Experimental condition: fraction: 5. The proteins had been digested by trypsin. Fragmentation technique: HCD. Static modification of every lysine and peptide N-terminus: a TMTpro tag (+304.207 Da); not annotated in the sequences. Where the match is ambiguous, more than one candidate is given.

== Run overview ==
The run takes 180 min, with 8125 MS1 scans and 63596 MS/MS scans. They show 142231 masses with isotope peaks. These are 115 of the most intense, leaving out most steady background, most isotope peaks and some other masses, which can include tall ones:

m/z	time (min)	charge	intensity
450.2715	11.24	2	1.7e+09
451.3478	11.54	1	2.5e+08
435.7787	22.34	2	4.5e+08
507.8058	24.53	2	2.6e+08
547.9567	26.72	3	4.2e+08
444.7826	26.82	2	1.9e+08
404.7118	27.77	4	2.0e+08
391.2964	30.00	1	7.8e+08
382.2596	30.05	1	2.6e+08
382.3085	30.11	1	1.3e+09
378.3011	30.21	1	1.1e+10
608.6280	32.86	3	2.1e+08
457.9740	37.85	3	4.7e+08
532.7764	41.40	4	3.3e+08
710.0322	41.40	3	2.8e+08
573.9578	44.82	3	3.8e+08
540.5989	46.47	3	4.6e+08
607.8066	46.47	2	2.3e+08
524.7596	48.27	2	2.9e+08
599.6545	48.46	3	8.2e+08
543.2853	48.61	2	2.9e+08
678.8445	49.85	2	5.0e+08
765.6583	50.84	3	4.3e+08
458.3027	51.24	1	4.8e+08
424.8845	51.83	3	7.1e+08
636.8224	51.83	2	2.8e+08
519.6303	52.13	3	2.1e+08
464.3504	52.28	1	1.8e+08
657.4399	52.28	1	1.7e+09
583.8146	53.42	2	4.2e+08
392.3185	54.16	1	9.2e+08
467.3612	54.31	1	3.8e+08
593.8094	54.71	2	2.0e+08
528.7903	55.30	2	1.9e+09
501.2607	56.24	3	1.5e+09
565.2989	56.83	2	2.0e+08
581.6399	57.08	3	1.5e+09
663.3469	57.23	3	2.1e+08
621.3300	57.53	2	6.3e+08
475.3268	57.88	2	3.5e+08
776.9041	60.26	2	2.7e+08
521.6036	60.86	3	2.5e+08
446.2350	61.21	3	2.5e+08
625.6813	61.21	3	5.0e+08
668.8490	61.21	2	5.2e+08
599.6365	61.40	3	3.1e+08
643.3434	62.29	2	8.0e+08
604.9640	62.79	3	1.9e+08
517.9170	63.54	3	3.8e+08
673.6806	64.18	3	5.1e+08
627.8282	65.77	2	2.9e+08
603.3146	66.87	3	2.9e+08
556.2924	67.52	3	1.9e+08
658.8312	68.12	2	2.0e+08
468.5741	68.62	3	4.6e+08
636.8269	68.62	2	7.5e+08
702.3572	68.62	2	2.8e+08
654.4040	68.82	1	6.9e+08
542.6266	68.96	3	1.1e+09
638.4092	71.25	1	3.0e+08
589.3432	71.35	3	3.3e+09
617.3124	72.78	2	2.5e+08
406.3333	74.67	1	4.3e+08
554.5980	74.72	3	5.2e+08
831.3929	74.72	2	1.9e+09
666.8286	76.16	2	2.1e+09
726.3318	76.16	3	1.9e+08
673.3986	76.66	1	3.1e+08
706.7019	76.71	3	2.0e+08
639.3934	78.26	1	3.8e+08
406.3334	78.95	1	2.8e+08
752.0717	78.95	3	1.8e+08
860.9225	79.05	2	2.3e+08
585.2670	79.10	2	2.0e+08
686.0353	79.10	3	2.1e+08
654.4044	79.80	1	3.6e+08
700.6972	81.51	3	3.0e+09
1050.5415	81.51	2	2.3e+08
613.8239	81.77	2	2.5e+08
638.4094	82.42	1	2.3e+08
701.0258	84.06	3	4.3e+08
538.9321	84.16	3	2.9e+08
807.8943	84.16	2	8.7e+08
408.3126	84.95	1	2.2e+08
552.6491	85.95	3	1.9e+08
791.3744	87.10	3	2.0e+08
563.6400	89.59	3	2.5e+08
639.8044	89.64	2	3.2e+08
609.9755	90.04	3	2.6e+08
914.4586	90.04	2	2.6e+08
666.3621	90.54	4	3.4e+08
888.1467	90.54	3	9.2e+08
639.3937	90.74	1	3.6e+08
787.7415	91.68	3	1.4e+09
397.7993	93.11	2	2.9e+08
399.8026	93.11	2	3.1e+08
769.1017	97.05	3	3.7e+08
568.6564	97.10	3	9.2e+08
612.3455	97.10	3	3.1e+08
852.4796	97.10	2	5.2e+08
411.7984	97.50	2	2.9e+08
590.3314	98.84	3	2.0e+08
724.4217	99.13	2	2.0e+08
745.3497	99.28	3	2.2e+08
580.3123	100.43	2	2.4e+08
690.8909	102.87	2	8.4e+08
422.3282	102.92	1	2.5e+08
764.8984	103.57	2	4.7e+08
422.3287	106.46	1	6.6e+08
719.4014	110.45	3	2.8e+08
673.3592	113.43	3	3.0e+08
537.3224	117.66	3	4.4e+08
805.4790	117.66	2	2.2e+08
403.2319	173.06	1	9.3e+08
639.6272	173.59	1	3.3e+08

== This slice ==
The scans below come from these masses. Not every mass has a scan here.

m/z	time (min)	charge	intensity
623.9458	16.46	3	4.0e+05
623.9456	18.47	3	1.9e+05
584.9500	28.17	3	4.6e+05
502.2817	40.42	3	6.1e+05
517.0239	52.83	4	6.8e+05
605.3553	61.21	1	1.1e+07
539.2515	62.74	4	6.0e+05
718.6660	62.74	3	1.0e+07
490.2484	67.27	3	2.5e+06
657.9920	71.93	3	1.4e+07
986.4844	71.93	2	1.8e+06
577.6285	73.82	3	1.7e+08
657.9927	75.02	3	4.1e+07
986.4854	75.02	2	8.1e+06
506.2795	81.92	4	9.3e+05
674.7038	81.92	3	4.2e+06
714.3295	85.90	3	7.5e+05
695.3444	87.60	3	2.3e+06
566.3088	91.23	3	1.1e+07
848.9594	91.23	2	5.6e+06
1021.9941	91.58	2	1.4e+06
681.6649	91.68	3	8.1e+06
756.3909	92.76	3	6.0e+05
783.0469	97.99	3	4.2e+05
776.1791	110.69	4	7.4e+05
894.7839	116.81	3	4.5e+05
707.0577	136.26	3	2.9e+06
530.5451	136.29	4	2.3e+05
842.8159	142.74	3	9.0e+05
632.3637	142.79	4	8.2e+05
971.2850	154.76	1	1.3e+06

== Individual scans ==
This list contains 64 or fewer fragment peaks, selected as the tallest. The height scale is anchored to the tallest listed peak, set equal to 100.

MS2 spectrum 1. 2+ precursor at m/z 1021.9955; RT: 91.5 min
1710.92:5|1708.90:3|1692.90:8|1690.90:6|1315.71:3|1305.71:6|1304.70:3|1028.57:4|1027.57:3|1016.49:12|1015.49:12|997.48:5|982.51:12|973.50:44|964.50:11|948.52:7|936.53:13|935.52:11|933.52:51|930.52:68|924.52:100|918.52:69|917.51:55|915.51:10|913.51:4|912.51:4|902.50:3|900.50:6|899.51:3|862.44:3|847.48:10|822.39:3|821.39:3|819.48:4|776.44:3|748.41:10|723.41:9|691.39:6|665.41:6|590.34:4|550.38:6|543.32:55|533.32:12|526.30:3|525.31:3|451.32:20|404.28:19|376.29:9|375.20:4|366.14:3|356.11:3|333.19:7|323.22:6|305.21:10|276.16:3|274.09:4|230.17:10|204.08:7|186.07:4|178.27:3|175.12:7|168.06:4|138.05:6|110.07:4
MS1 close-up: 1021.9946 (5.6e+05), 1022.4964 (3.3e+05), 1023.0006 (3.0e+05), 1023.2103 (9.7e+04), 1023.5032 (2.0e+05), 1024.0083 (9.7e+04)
Identified fragments: y1 +R = 175.12; y2 +T = 276.16; y3 +G = 333.19; y5 +PL = 543.32; y7 +PT[Phospho] = 821.39; y9 +PP = 1015.49; b1 +V = 404.28; b2 +Q[Deamidated] = 533.32; b3 +G = 590.34; y5-H2O = 525.31; y5-NH3 = 526.30; y7-H3PO4 = 723.41; y9-H3PO4 = 917.51; y9-H2O = 997.48; b7-H3PO4 = 930.52; b8-H3PO4 = 1027.57; a1 = 376.29; cleaved tag = 305.21; y9 iso1 = 1016.49; b8-H3PO4 iso1 = 1028.57
Best match: VQ[Deamidated]GT[Phospho]GVTPPPT[Phospho]PLGTR
Match confidence: fair

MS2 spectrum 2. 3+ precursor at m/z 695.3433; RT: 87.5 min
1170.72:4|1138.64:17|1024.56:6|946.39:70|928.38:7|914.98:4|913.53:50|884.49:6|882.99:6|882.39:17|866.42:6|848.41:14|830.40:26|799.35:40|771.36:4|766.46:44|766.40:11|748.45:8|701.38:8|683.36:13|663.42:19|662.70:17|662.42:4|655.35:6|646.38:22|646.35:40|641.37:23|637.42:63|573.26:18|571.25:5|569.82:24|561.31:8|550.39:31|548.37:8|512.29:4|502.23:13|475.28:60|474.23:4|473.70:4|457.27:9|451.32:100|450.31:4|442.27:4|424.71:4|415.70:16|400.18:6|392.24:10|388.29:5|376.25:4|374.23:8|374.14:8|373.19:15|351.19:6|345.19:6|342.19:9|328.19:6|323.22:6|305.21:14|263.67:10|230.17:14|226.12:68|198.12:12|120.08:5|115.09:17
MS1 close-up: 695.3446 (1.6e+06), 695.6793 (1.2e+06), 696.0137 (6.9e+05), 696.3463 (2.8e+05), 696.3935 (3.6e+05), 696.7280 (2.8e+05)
Identified fragments: y1 +K = 451.32; y2 +V = 550.39; y3 +S = 637.42; y4 +E = 766.46; y5 +F = 913.53; y5++ = 457.27; y7 +PQ = 1138.64; y7++ = 569.82; b1 +S = 392.24; b2 +T[Phospho] = 573.26; b4 +PE = 799.35; b5 +M[Oxidation] = 946.39; y4-H2O = 748.45; y6-NH3 = 1024.56; y6-H2O++ = 512.29; y7-NH3++ = 561.31; b2-H3PO4 = 475.28; b4-H3PO4 = 701.38; b5-H3PO4 = 848.41; b5-CH4SO = 882.39; b5-H2O = 928.38; a4 = 771.36; internal PQ-CO = 198.12; internal PQ = 226.12; internal PQF = 373.19; internal PEM[Oxidation] = 374.14; internal PQFE = 502.23; imm. F = 120.08; cleaved tag = 305.21
Best match: ST[Phospho]PEM[Oxidation]PQFESVK
Match confidence: good
Lower-ranked matches: S[Phospho]TPEM[Oxidation]PQFESVK, speculative
The fragments leave the site open.

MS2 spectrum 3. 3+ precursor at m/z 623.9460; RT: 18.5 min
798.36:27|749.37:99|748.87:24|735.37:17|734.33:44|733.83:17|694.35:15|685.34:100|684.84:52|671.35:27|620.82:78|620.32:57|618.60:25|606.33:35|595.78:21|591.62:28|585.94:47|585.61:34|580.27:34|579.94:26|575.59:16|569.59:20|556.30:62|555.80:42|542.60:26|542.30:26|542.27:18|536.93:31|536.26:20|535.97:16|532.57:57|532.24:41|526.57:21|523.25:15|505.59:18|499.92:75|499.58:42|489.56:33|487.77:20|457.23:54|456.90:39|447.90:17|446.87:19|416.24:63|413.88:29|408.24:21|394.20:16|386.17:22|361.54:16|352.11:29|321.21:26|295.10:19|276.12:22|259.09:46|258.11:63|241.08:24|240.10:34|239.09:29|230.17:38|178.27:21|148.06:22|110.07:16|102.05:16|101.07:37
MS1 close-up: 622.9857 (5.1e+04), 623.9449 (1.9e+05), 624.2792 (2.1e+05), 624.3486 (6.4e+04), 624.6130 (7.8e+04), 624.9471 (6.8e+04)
Identified fragments: y1 +E = 148.06; y2 +Q = 276.12; b7++ = 536.26; b10++ +HEE = 733.83; y2-H2O = 258.11; y2-NH3 = 259.09; y3-H2O = 386.17; b5-H3PO4++ = 408.24; b8-H3PO4++ = 555.80; b8-H2O++ = 595.78; b9-H3PO4++ = 620.32; b10-H3PO4++ = 684.84; b11-H3PO4++ = 748.87; imm. Q = 101.07; imm. E = 102.05; imm. H = 110.07; b9-H3PO4++ iso1 = 620.82
Best match: SRTPS[Phospho]ASHEEQQE
Match confidence: tentative
Lower-ranked matches: SRT[Phospho]PSASHEEQQE, speculative; S[Phospho]RTPSASHEEQQE, speculative; SRTPSAS[Phospho]HEEQQE, speculative
The fragments leave the site open.

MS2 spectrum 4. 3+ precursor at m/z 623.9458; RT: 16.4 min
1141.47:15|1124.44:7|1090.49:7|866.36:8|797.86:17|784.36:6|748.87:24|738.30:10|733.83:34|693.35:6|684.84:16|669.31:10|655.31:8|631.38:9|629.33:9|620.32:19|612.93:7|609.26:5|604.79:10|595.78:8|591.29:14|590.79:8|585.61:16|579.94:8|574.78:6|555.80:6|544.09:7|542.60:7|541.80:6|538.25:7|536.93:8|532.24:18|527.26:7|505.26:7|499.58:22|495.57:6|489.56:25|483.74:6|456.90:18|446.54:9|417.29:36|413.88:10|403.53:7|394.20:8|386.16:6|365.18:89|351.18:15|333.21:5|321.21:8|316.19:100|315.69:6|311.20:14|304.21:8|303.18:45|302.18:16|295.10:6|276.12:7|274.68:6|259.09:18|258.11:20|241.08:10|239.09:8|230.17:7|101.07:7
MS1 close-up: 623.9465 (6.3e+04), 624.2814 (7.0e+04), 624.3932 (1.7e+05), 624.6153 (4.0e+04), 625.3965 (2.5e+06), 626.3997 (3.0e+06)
Identified fragments: y2 +QE = 276.12; y10 = 1141.47; b2++ +SR = 274.68; b3++ +T[Phospho] = 365.18; b8++ = 604.79; b9++ +E = 669.31; b10++ +E = 733.83; b11++ +Q = 797.86; y2-H2O = 258.11; y2-NH3 = 259.09; y3-H2O = 386.16; y10-NH3 = 1124.44; b3-H3PO4 = 631.38; b3-H3PO4++ = 316.19; b6-H2O++ = 483.74; b8-H3PO4++ = 555.80; b8-H2O++ = 595.78; b9-H3PO4++ = 620.32; b10-H3PO4++ = 684.84; b11-H3PO4++ = 748.87; p-H3PO4+++ = 591.29; internal PSASHE = 609.26; imm. Q = 101.07
Best match: SRT[Phospho]PSASHEEQQE
Match confidence: good

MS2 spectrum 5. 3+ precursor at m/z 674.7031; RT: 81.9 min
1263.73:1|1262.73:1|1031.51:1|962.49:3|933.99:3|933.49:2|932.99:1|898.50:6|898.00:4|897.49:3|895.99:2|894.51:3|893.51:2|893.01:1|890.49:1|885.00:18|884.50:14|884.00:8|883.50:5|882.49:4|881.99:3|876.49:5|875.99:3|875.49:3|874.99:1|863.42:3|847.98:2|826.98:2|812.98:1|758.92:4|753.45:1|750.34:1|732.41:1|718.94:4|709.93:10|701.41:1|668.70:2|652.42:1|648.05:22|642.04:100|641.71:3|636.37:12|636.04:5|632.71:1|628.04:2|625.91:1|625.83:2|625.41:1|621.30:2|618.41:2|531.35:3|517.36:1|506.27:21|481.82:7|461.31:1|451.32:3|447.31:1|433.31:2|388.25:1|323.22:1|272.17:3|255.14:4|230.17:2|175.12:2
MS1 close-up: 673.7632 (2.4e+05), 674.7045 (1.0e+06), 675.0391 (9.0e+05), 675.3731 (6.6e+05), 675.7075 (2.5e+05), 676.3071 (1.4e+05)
Identified fragments: y1 +R = 175.12; y2 +P = 272.17; y4 +SF = 506.27; y5 +D = 621.30; y6 +E = 750.34; y7 +L = 863.42; y8 +V = 962.49; b1 +R = 461.31; b2++ +K = 447.31; b6++ = 701.41; b7++ +D = 758.92; y2-NH3 = 255.14; y9-H3PO4 = 1031.51; y10-H3PO4++ = 732.41; b3-H3PO4++ = 481.82; b4-H3PO4++ = 531.35; b6-H3PO4++ = 652.42; b7-H3PO4++ = 709.93; b8-H3PO4++ = 753.45; b9-H3PO4++ = 826.98; p-H3PO4+++ = 642.04; p-H2O+++ = 668.70
Best match: RKS[Phospho]VLEDSFPR
Match confidence: firm

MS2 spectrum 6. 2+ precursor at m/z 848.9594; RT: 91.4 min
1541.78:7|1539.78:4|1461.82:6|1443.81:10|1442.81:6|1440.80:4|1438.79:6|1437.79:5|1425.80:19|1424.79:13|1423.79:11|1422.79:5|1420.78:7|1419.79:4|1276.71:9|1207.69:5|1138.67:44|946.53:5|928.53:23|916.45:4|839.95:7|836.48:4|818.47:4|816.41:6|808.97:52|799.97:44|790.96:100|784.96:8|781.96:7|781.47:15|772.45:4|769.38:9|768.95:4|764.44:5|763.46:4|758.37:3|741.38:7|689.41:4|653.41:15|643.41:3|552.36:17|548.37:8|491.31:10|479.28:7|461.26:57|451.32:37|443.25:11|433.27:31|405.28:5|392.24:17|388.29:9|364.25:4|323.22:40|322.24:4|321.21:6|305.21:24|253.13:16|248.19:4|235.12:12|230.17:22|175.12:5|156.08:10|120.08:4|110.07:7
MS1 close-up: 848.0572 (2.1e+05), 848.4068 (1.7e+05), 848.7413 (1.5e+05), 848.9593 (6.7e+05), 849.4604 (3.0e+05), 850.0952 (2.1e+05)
Identified fragments: y1 +K = 451.32; y2 +T = 552.36; y3 +T = 653.41; y4 +Q = 781.47; y5 +F = 928.53; y7 +PI = 1138.67; b1 +S = 392.24; b4 +S[Phospho]PI = 769.38; b5 +F = 916.45; y4-H2O = 763.46; y4-NH3 = 764.44; y8-H3PO4 = 1207.69; b2-H3PO4 = 461.26; b5-H3PO4 = 818.47; b6-H3PO4 = 946.53; a1 = 364.25; a4 = 741.38; p-H3PO4++ = 799.97; p-H2O++ = 839.95; imm. F = 120.08; cleaved tag = 305.21
Best match: SS[Phospho]PIFQTTK
Match confidence: firm

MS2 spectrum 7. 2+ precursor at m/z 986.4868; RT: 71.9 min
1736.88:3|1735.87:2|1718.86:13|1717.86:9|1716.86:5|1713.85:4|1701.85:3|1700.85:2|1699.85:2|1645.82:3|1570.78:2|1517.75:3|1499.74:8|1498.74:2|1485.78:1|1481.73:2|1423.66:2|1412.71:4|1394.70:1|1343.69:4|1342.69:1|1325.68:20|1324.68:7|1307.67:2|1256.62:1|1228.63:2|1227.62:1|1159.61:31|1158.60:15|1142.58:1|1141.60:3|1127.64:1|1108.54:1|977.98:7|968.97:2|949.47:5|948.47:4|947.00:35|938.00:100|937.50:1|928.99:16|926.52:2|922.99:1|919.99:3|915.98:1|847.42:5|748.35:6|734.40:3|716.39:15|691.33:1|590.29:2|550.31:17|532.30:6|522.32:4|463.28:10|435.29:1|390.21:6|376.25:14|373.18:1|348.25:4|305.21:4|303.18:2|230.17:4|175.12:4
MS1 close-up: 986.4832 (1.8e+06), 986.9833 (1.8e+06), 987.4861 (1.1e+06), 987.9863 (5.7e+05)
Identified fragments: y1 +R = 175.12; y2 +Q = 303.18; y3 +S = 390.21; y5 +AE = 590.29; y6 +T = 691.33; y7 +G = 748.35; y8 +V = 847.42; y9 +T = 948.47; y11 +PL = 1158.60; b1 +A = 376.25; b2 +S = 463.28; b3 +S = 550.31; y3-NH3 = 373.18; y12-H3PO4 = 1227.62; y13-H3PO4 = 1324.68; y15-H3PO4 = 1498.74; b3-H2O = 532.30; b5-H3PO4 = 716.39; b7-H3PO4 = 926.52; a1 = 348.25; a2 = 435.29; a3 = 522.32; p-H3PO4++ = 937.50; cleaved tag = 305.21; y9 iso1 = 949.47
Best match: ASSPS[Phospho]PLTVGTAESQR
Match confidence: good
Lower-ranked matches: ASS[Phospho]PSPLTVGTAESQR, speculative
The fragments leave the site open.

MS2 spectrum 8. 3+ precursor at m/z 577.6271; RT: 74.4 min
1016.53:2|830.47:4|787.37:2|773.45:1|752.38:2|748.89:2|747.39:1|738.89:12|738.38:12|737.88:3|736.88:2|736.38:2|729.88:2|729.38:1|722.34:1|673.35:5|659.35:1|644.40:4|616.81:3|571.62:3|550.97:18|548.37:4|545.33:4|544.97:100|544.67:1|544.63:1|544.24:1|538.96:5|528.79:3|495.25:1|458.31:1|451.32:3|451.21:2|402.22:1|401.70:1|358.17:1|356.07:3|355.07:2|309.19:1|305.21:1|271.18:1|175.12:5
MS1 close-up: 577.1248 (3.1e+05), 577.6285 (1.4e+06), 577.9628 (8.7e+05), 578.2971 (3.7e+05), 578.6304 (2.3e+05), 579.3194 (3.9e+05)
Identified fragments: y1 +R = 175.12; y4 +GLL = 458.31; y5 +S = 545.33; y6 +V = 644.40; y7 +E = 773.45; y8 +G = 830.47; y10 +GE = 1016.53; b3++ +SRS[Phospho] = 358.17; b5++ +GE = 451.21; b7++ +GE = 544.24; b11++ = 722.34; y2-NH3 = 271.18; b3-H3PO4++ = 309.19; b5-H3PO4++ = 402.22; b7-H3PO4++ = 495.25; b10-H3PO4++ = 616.81; b11-H3PO4++ = 673.35; p-H3PO4+++ = 544.97; p-H2O+++ = 571.62; cleaved tag = 305.21
Best match: SRS[Phospho]GEGEVSGLLR
Match confidence: tentative
Lower-ranked matches: S[Phospho]RSGEGEVSGLLR, tentative
The fragments leave the site open.

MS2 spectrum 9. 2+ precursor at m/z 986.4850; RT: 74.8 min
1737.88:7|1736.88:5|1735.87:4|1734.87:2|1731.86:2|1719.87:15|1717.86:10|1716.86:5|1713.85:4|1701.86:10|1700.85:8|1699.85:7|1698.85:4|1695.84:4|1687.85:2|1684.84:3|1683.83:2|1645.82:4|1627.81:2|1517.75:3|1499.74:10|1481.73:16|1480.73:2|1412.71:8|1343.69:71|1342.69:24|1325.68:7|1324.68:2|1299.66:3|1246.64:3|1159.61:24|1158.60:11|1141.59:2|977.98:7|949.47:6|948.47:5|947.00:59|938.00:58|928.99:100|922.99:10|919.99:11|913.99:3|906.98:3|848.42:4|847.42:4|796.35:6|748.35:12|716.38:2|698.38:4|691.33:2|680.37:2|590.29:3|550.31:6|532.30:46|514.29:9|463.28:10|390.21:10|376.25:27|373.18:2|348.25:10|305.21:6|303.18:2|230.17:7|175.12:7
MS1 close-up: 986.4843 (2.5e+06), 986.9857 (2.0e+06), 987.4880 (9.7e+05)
The same precursor as scan 7, but 3 min later. A modification may sit on another residue here, which would move the fragments between the two sites. The peaks in common include that scan's y2, y3, y5, y6, y7, y8, y9 and y11.
Identified fragments: y1 +R = 175.12; y2 +Q = 303.18; y3 +S = 390.21; y5 +AE = 590.29; y6 +T = 691.33; y7 +G = 748.35; y8 +V = 847.42; y9 +T = 948.47; y11 +PL = 1158.60; y13 +PS = 1342.69; b1 +A = 376.25; b2 +S = 463.28; y3-NH3 = 373.18; y13-H2O = 1324.68; b3-H3PO4 = 532.30; b5-H3PO4 = 716.38; b5-H2O = 796.35; a1 = 348.25; cleaved tag = 305.21; y8 iso1 = 848.42; y9 iso1 = 949.47
Best match: ASS[Phospho]PSPLTVGTAESQR
Match confidence: firm

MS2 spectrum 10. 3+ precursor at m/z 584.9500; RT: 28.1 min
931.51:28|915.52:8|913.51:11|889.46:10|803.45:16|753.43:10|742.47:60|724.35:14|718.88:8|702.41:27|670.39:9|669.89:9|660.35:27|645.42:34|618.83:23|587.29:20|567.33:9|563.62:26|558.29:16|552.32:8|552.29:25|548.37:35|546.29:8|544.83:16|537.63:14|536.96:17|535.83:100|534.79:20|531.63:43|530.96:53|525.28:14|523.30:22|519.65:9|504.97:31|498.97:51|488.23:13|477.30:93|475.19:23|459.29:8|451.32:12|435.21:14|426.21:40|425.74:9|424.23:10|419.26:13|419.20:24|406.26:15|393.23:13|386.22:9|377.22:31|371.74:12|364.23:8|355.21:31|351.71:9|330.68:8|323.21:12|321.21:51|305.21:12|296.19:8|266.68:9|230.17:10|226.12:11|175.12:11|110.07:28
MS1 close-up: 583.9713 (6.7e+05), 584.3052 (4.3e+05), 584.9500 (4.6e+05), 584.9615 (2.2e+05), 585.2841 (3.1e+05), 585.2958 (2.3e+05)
Identified fragments: y1 +R = 175.12; y3 +PM[Oxidation] = 419.20; b1 +T = 406.26; b2 +A = 477.30; b4 +PQ = 702.41; b5 +T = 803.45; b6 +Q = 931.51; b7++ +H = 534.79; y3-CH4SO = 355.21; y4-H3PO4 = 488.23; y5-H3PO4 = 587.29; y6-H3PO4 = 724.35; b2-H2O = 459.29; b9-H3PO4++ = 618.83; p-H3PO4+++ = 552.29; p-CH4SO+++ = 563.62; imm. H = 110.07; cleaved tag = 305.21
Best match: TAPQTQHVS[Phospho]PM[Oxidation]R
Match confidence: firm

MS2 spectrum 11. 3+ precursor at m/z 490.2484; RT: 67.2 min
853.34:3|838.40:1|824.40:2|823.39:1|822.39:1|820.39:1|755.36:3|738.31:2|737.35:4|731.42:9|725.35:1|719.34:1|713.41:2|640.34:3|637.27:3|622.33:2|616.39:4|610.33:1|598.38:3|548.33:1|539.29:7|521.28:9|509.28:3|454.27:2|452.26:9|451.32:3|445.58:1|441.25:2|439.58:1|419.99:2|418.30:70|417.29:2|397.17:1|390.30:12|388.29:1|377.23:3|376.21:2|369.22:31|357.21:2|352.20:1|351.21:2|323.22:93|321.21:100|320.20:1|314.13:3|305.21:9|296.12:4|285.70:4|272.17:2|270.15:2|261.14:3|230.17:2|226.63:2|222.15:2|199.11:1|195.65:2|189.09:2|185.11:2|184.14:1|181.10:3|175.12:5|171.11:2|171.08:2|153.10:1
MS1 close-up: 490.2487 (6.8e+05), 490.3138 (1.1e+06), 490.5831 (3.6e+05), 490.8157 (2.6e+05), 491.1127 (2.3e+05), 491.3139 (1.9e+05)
Identified fragments: y1 +R = 175.12; y2 +P = 272.17; y3 +P = 369.22; y3++ = 185.11; y5 +ST[Phospho] = 637.27; y6 +T = 738.31; y7 +D = 853.34; b1 +I = 418.30; b3 +PT = 616.39; b4 +D = 731.42; y3-H2O = 351.21; y3-NH3 = 352.20; y4-H3PO4 = 452.26; y4-H3PO4++ = 226.63; y5-H3PO4 = 539.29; y5-H3PO4++ = 270.15; y6-H3PO4 = 640.34; y7-H3PO4 = 755.36; b3-H2O = 598.38; b4-H2O = 713.41; a1 = 390.30; internal PTD-H2O = 296.12; internal PTD = 314.13; cleaved tag = 305.21
Best match: IPTDTST[Phospho]PPR
Match confidence: good

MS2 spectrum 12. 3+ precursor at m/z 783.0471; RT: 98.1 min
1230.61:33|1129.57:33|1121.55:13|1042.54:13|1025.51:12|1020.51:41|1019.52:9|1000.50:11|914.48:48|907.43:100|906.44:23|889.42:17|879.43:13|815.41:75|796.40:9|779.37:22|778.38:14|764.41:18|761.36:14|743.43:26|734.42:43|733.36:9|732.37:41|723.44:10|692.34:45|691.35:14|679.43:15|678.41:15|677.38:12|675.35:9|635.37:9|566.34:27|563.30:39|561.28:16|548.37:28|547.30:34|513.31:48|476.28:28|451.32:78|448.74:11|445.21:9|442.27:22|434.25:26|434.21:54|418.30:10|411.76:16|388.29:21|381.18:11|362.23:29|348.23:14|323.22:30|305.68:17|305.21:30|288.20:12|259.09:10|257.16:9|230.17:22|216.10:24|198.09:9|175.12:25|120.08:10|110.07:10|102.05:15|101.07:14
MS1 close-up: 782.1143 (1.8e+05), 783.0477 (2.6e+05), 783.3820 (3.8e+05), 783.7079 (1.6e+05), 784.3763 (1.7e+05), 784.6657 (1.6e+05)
Identified fragments: y1 +K = 451.32; y2 +D = 566.34; b1 +H = 442.27; b2 +A = 513.31; b2++ = 257.16; b3++ +P = 305.68; b4 +L = 723.44; b4++ = 362.23; b5++ +V = 411.76; b6++ +E = 476.28; y3-H3PO4 = 635.37; y4-H3PO4 = 764.41; imm. E = 102.05; imm. H = 110.07; imm. F = 120.08; cleaved tag = 305.21
Best match: HAPLVEFEEEES[Phospho]DK
Match confidence: firm

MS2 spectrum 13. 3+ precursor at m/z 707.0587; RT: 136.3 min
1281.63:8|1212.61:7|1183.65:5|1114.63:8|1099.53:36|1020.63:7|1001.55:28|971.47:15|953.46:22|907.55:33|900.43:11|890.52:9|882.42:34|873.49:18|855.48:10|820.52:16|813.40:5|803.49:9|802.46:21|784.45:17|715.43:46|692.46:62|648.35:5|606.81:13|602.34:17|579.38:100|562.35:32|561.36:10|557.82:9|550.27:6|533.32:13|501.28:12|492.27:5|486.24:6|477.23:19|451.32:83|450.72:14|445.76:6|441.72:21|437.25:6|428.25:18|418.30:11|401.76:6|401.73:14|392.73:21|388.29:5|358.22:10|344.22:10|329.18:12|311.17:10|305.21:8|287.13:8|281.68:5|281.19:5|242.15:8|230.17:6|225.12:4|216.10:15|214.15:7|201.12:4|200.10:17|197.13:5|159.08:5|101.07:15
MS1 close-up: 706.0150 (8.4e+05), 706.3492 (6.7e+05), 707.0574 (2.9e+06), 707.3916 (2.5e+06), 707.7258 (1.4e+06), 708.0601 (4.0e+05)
Identified fragments: y1 +K = 451.32; y2 +Q = 579.38; y3 +L = 692.46; y4 +Q = 820.52; y5 +S = 907.55; y6 +L = 1020.63; b1 +I = 418.30; b2 +D = 533.32; b4 +S[Phospho]L = 813.40; b5 +S = 900.43; b6 +A = 971.47; b7 +Q = 1099.53; b8 +L = 1212.61; y2-H2O = 561.36; y2-NH3 = 562.35; y2-NH3++ = 281.68; y4-NH3 = 803.49; y5-NH3 = 890.52; y5-NH3++ = 445.76; b3-H3PO4 = 602.34; b4-H3PO4 = 715.43; b5-H3PO4 = 802.46; b5-H2O = 882.42; b6-H3PO4 = 873.49; b6-H2O = 953.46; b7-H3PO4 = 1001.55; b8-H3PO4 = 1114.63; b9-H2O = 1281.63; internal SA = 159.08; internal AQ = 200.10; internal LS = 201.12; internal QL-CO = 214.15; internal SQ = 216.10; internal QL = 242.15; internal SAQ = 287.13; internal QLS-H2O = 311.17; internal QLS = 329.18; imm. Q = 101.07; cleaved tag = 305.21
Best match: IDS[Phospho]LSAQLSQLQK
Match confidence: firm

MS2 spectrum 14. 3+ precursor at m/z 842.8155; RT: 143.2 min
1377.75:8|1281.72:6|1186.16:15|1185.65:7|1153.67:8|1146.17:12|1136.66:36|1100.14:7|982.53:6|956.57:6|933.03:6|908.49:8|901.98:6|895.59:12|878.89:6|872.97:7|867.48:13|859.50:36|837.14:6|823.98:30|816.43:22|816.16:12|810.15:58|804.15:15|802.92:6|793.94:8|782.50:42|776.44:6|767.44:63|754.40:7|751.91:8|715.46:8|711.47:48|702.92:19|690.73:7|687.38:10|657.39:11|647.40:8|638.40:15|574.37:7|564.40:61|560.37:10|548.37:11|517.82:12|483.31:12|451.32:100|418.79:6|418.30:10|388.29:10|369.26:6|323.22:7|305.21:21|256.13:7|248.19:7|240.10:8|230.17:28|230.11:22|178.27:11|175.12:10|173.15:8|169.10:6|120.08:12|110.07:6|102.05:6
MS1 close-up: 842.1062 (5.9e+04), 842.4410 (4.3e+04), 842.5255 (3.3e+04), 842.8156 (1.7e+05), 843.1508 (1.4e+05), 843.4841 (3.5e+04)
Identified fragments: y1 +K = 451.32; y2 +L = 564.40; y3 +F = 711.47; y4 +A = 782.50; y5 +I = 895.59; y7 +EE = 1153.67; y8 +Q = 1281.72; b1++ +K = 369.26; b2++ +V = 418.79; b3++ +E = 483.31; b6++ +S[Phospho]LQ = 687.38; b7++ +E = 751.91; b8++ +E = 816.43; b9++ +I = 872.97; b10++ +A = 908.49; b4-H3PO4++ = 517.82; b5-H3PO4++ = 574.37; b6-H3PO4++ = 638.40; b7-H3PO4++ = 702.92; b8-H3PO4++ = 767.44; b9-H3PO4++ = 823.98; b10-H3PO4++ = 859.50; b11-H3PO4++ = 933.03; p-H3PO4+++ = 810.15; p-NH3+++ = 837.14; imm. E = 102.05; imm. F = 120.08; cleaved tag = 305.21
Best match: KVES[Phospho]LQEEIAFLK
Match confidence: firm

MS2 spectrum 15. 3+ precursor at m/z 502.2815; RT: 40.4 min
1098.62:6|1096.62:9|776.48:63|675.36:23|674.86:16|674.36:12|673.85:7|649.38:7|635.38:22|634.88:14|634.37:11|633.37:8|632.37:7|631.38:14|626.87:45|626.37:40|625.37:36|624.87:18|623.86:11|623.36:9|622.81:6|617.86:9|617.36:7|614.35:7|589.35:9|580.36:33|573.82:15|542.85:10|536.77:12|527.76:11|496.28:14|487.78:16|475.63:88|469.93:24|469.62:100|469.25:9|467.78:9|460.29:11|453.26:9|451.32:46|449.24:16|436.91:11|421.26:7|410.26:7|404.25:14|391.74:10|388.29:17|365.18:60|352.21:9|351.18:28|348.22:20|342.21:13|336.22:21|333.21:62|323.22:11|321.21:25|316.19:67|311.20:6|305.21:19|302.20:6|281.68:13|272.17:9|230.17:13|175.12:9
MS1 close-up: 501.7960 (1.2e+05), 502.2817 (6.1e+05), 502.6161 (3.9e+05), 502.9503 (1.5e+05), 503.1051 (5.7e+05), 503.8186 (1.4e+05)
Identified fragments: y1 +K = 451.32; y2 +E = 580.36; y4 +PV = 776.48; b2++ +TR = 281.68; b3++ +S[Phospho] = 365.18; b6++ +PVE = 527.76; b3-H3PO4 = 631.38; b3-H3PO4++ = 316.19; p-H3PO4+++ = 469.62; p-H2O+++ = 496.28; cleaved tag = 305.21
Best match: TRS[Phospho]PVEK
Match confidence: good

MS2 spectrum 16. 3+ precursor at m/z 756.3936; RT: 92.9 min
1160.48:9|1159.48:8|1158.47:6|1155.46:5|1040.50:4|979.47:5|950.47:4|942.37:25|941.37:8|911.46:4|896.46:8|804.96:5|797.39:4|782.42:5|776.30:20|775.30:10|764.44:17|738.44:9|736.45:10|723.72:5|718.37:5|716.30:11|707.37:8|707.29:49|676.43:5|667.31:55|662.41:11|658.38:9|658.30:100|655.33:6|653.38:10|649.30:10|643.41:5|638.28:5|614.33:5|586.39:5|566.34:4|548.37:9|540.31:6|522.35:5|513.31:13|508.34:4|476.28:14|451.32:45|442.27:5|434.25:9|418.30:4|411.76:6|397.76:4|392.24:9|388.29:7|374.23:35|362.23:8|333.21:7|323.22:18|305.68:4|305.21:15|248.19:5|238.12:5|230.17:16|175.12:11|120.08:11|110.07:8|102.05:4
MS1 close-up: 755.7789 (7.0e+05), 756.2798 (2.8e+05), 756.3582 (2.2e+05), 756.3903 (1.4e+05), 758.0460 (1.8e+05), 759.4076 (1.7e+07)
Relative to scan 12, the neutral mass is about 79.96 Da lighter. The peaks in common include that scan's b1, b2, b3++, b4++, b5++, b6++, y1 and y2.
Identified fragments: y1 +K = 451.32; y2 +D = 566.34; y3 +S = 653.38; y4 +E = 782.42; y5 +E = 911.46; y6 +E = 1040.50; b1 +H = 442.27; b2 +A = 513.31; b3++ +P = 305.68; b4++ +L = 362.23; b5++ +V = 411.76; b6++ +E = 476.28; b8++ +FE = 614.33; imm. E = 102.05; imm. H = 110.07; imm. F = 120.08; cleaved tag = 305.21
Best match: HAPLVEFEEEESDK
Match confidence: firm

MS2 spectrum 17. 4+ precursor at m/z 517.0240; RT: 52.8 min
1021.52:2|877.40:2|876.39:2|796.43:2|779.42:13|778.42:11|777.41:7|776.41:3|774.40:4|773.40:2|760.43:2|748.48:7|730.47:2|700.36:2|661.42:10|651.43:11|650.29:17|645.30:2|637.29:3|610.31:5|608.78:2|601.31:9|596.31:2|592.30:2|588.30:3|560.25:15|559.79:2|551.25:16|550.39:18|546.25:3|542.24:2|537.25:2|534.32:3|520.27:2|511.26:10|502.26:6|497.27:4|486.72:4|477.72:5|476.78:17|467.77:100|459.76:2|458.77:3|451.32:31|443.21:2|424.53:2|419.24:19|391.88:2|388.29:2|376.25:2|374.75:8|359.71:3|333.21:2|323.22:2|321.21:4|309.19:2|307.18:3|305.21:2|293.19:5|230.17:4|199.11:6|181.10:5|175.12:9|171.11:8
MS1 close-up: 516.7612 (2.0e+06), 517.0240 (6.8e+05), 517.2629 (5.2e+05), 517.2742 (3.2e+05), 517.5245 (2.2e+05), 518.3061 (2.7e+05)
Identified fragments: y1 +K = 451.32; y2 +V = 550.39; y3 +T = 651.43; y4 +P = 748.48; y4++ = 374.75; b7++ = 560.25; b8++ +P = 608.78; y4-H2O = 730.47; b3-H3PO4++ = 309.19; b4-H3PO4++ = 359.71; b5-H2O++ = 443.21; b6-H2O++ = 486.72; b7-H3PO4 = 1021.52; b7-H3PO4++ = 511.26; b7-H2O++ = 551.25; b8-H3PO4++ = 559.79; b9-H3PO4++ = 610.31; b9-H2O++ = 650.29; cleaved tag = 305.21
Best match: RSS[Phospho]TSSEPTPTVK
Match confidence: tentative
Lower-ranked matches: RS[Phospho]STSSEPTPTVK, speculative; RSST[Phospho]SSEPTPTVK, speculative
The fragments leave the site open.

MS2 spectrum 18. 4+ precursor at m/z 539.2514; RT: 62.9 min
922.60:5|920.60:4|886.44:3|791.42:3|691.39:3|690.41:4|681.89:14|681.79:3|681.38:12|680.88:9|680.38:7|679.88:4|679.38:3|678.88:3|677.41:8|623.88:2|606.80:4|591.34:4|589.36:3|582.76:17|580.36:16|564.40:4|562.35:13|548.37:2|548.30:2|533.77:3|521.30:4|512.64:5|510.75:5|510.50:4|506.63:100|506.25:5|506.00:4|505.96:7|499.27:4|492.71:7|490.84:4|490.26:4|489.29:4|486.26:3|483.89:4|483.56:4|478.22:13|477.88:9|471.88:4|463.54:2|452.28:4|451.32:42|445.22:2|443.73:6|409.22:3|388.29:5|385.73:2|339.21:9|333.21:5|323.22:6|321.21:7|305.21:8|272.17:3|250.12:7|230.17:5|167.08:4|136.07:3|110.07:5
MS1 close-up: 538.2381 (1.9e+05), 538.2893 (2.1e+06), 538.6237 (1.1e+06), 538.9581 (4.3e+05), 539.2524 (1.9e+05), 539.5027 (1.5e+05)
Identified fragments: y1 +K = 451.32; y2 +E = 580.36; y3 +P = 677.41; y3++ = 339.21; b1 +F = 452.28; b5++ = 409.22; b6++ +S[Phospho] = 492.71; y2-H2O = 562.35; b6-H3PO4 = 886.44; b6-H3PO4++ = 443.73; b8-H2O++ = 582.76; b9-H3PO4++ = 606.80; imm. H = 110.07; cleaved tag = 305.21
Best match: FNGGHS[Phospho]PTQS[Phospho]PEK
Match confidence: good
Lower-ranked matches: FNGGHS[Phospho]PT[Phospho]QSPEK, speculative
The fragments leave the site open.

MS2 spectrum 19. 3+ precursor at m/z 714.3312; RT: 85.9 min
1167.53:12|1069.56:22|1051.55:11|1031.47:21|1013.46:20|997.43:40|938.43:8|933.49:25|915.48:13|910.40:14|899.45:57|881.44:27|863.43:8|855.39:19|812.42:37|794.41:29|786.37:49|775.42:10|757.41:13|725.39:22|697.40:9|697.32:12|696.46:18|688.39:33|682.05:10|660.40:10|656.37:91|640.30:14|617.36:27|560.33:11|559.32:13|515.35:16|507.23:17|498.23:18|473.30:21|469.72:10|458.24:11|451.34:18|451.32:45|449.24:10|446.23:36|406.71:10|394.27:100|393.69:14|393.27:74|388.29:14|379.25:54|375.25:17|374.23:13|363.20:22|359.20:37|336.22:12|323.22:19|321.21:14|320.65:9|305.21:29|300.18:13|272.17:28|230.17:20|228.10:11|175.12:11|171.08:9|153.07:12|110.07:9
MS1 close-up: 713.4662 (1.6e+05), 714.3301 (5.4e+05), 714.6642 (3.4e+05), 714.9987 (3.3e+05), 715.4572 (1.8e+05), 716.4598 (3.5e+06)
Identified fragments: y1 +R = 175.12; y2 +P = 272.17; y3 +S = 359.20; y4 +S = 446.23; y5 +L = 559.32; y6 +P = 656.37; y8 +SS[Phospho] = 910.40; y9 +S = 997.43; y11 +GL = 1167.53; b5 = 786.37; b8 +STG = 1031.47; y7-H3PO4 = 725.39; y7-H3PO4++ = 363.20; y8-H3PO4 = 812.42; y8-H3PO4++ = 406.71; y9-H3PO4 = 899.45; y11-H3PO4 = 1069.56; b2-H3PO4 = 473.30; b3-H3PO4 = 560.33; b3-H2O = 640.30; b4-H3PO4 = 617.36; b4-H2O = 697.32; b5-H3PO4 = 688.39; b6-H3PO4 = 775.42; b6-H2O = 855.39; b8-H3PO4 = 933.49; b8-H2O = 1013.46; cleaved tag = 305.21
Best match: S[Phospho]VSGASTGLSSS[Phospho]PLSSPR
Match confidence: good

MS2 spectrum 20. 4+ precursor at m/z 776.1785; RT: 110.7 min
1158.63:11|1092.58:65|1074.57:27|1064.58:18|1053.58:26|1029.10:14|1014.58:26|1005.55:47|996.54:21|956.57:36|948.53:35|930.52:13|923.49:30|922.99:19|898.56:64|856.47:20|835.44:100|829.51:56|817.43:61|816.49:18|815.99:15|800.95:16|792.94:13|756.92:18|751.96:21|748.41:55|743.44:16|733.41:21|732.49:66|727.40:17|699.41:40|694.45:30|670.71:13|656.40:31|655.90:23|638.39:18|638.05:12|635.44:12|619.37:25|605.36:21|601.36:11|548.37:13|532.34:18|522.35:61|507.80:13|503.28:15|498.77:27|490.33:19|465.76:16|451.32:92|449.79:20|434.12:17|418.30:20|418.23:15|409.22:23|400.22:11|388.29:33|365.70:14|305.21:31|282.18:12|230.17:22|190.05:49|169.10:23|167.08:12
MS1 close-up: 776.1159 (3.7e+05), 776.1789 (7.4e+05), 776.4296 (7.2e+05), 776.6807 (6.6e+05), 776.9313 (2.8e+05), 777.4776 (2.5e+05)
Identified fragments: y1 +K = 451.32; y2 +A = 522.35; y3 +L = 635.44; y4 +P = 732.49; y6 +PS[Phospho] = 996.54; y6++ = 498.77; y8++ +GK = 743.44; y9++ +D = 800.95; y13+++ = 670.71; b1 +L = 418.30; b3 +GG = 532.34; b4 +S = 619.37; b5 +E = 748.41; b6 +S = 835.44; b7 +I = 948.53; b8 +G = 1005.55; b9 +S = 1092.58; b16++ = 1053.58; y6-H3PO4 = 898.56; y6-H3PO4++ = 449.79; y8-H3PO4++ = 694.45; y9-H3PO4++ = 751.96; y10-H3PO4++ = 815.99; y10-NH3++ = 856.47; y13-H3PO4++ = 956.57; b4-H2O = 601.36; b6-H2O = 817.43; b7-H2O = 930.52; b9-H2O = 1074.57; a9 = 1064.58; internal PA = 169.10; internal PAL = 282.18; internal GK = 490.33; internal DGK = 605.36; internal QDGK = 733.41; cleaved tag = 305.21; y10-H3PO4++ iso1 = 816.49
Best match: LGGSESIGSPALQDGKPS[Phospho]PLAK
Match confidence: firm

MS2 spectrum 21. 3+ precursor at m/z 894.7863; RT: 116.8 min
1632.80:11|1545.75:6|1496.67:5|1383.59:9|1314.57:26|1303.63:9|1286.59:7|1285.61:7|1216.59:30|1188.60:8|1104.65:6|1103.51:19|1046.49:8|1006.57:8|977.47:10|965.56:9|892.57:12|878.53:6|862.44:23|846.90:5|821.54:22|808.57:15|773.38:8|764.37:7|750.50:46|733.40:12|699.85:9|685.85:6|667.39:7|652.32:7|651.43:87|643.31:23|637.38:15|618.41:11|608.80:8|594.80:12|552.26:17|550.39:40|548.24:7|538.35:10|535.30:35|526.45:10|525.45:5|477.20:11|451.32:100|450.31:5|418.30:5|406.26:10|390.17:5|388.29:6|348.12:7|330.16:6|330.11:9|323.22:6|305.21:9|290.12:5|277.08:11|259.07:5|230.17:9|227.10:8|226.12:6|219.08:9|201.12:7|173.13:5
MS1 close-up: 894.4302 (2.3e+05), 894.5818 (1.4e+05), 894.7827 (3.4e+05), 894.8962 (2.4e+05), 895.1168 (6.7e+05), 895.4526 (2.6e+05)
Identified fragments: y1 +K = 451.32; y2 +V = 550.39; y3 +T = 651.43; y4 +V = 750.50; y5 +A = 821.54; y6 +A = 892.57; b1 +T = 406.26; b2 +E = 535.30; b4 +PT = 733.40; b5 +E = 862.44; b6 +D = 977.47; b9 +S[Phospho]GI = 1314.57; y8-CH4SO = 1104.65; b7-H3PO4 = 1046.49; b8-H3PO4 = 1103.51; b9-H3PO4 = 1216.59; b10-H3PO4 = 1303.63; b10-H2O = 1383.59; b11-H2O = 1496.67; b12-H3PO4 = 1545.75; a9 = 1286.59; internal IS-CO = 173.13; internal IS = 201.12; internal M[Oxidation]A = 219.08; internal EP = 227.10; internal EM[Oxidation]-H2O = 259.07; internal EM[Oxidation] = 277.08; internal M[Oxidation]AA = 290.12; internal EM[Oxidation]A-H2O = 330.11; internal SLE = 330.16; internal EM[Oxidation]A = 348.12; internal LEM[Oxidation] = 390.17; internal SLEM[Oxidation] = 477.20; cleaved tag = 305.21
Best match: TEPTEDS[Phospho]GISLEM[Oxidation]AAVTVK
Match confidence: firm

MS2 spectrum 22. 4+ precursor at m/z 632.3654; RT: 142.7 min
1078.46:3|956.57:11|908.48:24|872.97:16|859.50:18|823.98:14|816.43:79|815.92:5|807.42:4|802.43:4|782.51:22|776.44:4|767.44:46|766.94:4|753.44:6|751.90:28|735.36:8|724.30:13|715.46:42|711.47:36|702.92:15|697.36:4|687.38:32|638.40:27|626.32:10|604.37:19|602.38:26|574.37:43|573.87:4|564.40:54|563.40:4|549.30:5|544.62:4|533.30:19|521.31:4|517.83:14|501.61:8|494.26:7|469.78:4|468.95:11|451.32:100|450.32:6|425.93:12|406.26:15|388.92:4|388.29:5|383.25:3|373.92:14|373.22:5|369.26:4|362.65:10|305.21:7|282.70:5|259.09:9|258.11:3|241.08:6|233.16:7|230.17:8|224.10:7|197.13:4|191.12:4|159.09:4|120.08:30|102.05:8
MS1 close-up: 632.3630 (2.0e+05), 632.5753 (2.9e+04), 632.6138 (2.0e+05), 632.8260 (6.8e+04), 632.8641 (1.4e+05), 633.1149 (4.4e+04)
The same neutral mass as scan 14, in a different charge state. The peaks in common include scan 14's b7++, b8++, b9++, b10++, y1, y2, y3 and y4.
Identified fragments: y1 +K = 451.32; y2 +L = 564.40; y2++ = 282.70; y3 +F = 711.47; y4 +A = 782.51; b1++ +K = 369.26; b6++ = 687.38; b7++ +E = 751.90; b8++ +E = 816.43; b9++ +I = 872.97; b10++ +A = 908.48; y4-NH3++ = 383.25; b4-H3PO4++ = 517.83; b5-H3PO4++ = 574.37; b6-H3PO4++ = 638.40; b7-H3PO4++ = 702.92; b8-H3PO4++ = 767.44; b8-H2O++ = 807.42; b9-H3PO4++ = 823.98; b10-H3PO4++ = 859.50; internal EE-H2O = 241.08; internal QE = 258.11; internal EE = 259.09; imm. E = 102.05; imm. F = 120.08; cleaved tag = 305.21
Best match: KVES[Phospho]LQEEIAFLK
Match confidence: good

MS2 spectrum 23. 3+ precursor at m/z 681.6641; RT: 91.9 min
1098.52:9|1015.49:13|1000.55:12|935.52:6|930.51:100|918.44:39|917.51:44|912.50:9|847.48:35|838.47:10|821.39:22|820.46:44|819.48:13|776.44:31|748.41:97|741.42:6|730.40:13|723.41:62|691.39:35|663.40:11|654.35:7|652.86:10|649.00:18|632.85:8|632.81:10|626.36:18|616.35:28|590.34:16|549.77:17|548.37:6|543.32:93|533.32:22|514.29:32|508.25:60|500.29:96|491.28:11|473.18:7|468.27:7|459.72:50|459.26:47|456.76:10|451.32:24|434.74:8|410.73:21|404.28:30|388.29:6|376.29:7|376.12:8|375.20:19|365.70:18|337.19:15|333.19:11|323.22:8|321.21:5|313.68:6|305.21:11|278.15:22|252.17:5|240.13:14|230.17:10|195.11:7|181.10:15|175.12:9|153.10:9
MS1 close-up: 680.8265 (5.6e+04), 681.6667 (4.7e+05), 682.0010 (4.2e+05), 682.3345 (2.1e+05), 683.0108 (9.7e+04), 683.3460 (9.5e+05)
Identified fragments: y1 +R = 175.12; y3 +GT = 333.19; y5 +PL = 543.32; y7 +PT[Phospho] = 821.39; y8 +P = 918.44; y8++ = 459.72; y9 +P = 1015.49; y9++ = 508.25; b1 +V = 404.28; b2 +Q[Deamidated] = 533.32; b3 +G = 590.34; y6-H3PO4 = 626.36; y6-H3PO4++ = 313.68; y7-H3PO4 = 723.41; y8-H3PO4 = 820.46; y8-H3PO4++ = 410.73; y9-H3PO4 = 917.51; y9-H3PO4++ = 459.26; y10-H2O = 1098.52; y10-H2O++ = 549.77; b5-H3PO4 = 730.40; b7-H3PO4 = 930.51; a1 = 376.29; p-H3PO4+++ = 649.00; internal PP = 195.11; internal PPT[Phospho] = 376.12; internal PPPT[Phospho] = 473.18; cleaved tag = 305.21
Best match: VQ[Deamidated]GT[Phospho]GVTPPPT[Phospho]PLGTR
Match confidence: fair

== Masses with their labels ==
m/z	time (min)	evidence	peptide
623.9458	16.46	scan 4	SRT[Phospho]PSASHEEQQE
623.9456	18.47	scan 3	SRTPS[Phospho]ASHEEQQE (site uncertain)
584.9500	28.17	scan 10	TAPQTQHVS[Phospho]PM[Oxidation]R
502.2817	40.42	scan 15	TRS[Phospho]PVEK
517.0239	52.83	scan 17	RSS[Phospho]TSSEPTPTVK (site uncertain)
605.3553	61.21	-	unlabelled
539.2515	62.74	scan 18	FNGGHS[Phospho]PTQS[Phospho]PEK (site uncertain)
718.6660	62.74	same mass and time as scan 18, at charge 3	FNGGHS[Phospho]PTQS[Phospho]PEK (site uncertain)
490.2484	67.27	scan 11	IPTDTST[Phospho]PPR
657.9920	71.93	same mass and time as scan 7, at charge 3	ASSPS[Phospho]PLTVGTAESQR (site uncertain)
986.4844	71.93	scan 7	ASSPS[Phospho]PLTVGTAESQR (site uncertain)
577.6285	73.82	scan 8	SRS[Phospho]GEGEVSGLLR (site uncertain)
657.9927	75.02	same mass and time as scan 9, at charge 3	ASS[Phospho]PSPLTVGTAESQR
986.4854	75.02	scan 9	ASS[Phospho]PSPLTVGTAESQR
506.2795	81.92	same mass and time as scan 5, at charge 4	RKS[Phospho]VLEDSFPR
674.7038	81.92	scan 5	RKS[Phospho]VLEDSFPR
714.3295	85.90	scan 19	S[Phospho]VSGASTGLSSS[Phospho]PLSSPR
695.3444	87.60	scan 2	ST[Phospho]PEM[Oxidation]PQFESVK (site uncertain)
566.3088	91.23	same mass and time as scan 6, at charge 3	SS[Phospho]PIFQTTK
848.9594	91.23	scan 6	SS[Phospho]PIFQTTK
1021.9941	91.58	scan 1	VQ[Deamidated]GT[Phospho]GVTPPPT[Phospho]PLGTR (uncertain)
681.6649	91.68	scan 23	VQ[Deamidated]GT[Phospho]GVTPPPT[Phospho]PLGTR (uncertain)
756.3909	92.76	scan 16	HAPLVEFEEEESDK
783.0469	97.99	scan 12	HAPLVEFEEEES[Phospho]DK
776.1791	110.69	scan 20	LGGSESIGSPALQDGKPS[Phospho]PLAK
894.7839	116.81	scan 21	TEPTEDS[Phospho]GISLEM[Oxidation]AAVTVK
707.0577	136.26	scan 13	IDS[Phospho]LSAQLSQLQK
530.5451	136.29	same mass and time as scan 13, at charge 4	IDS[Phospho]LSAQLSQLQK
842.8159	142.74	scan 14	KVES[Phospho]LQEEIAFLK
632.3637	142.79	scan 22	KVES[Phospho]LQEEIAFLK
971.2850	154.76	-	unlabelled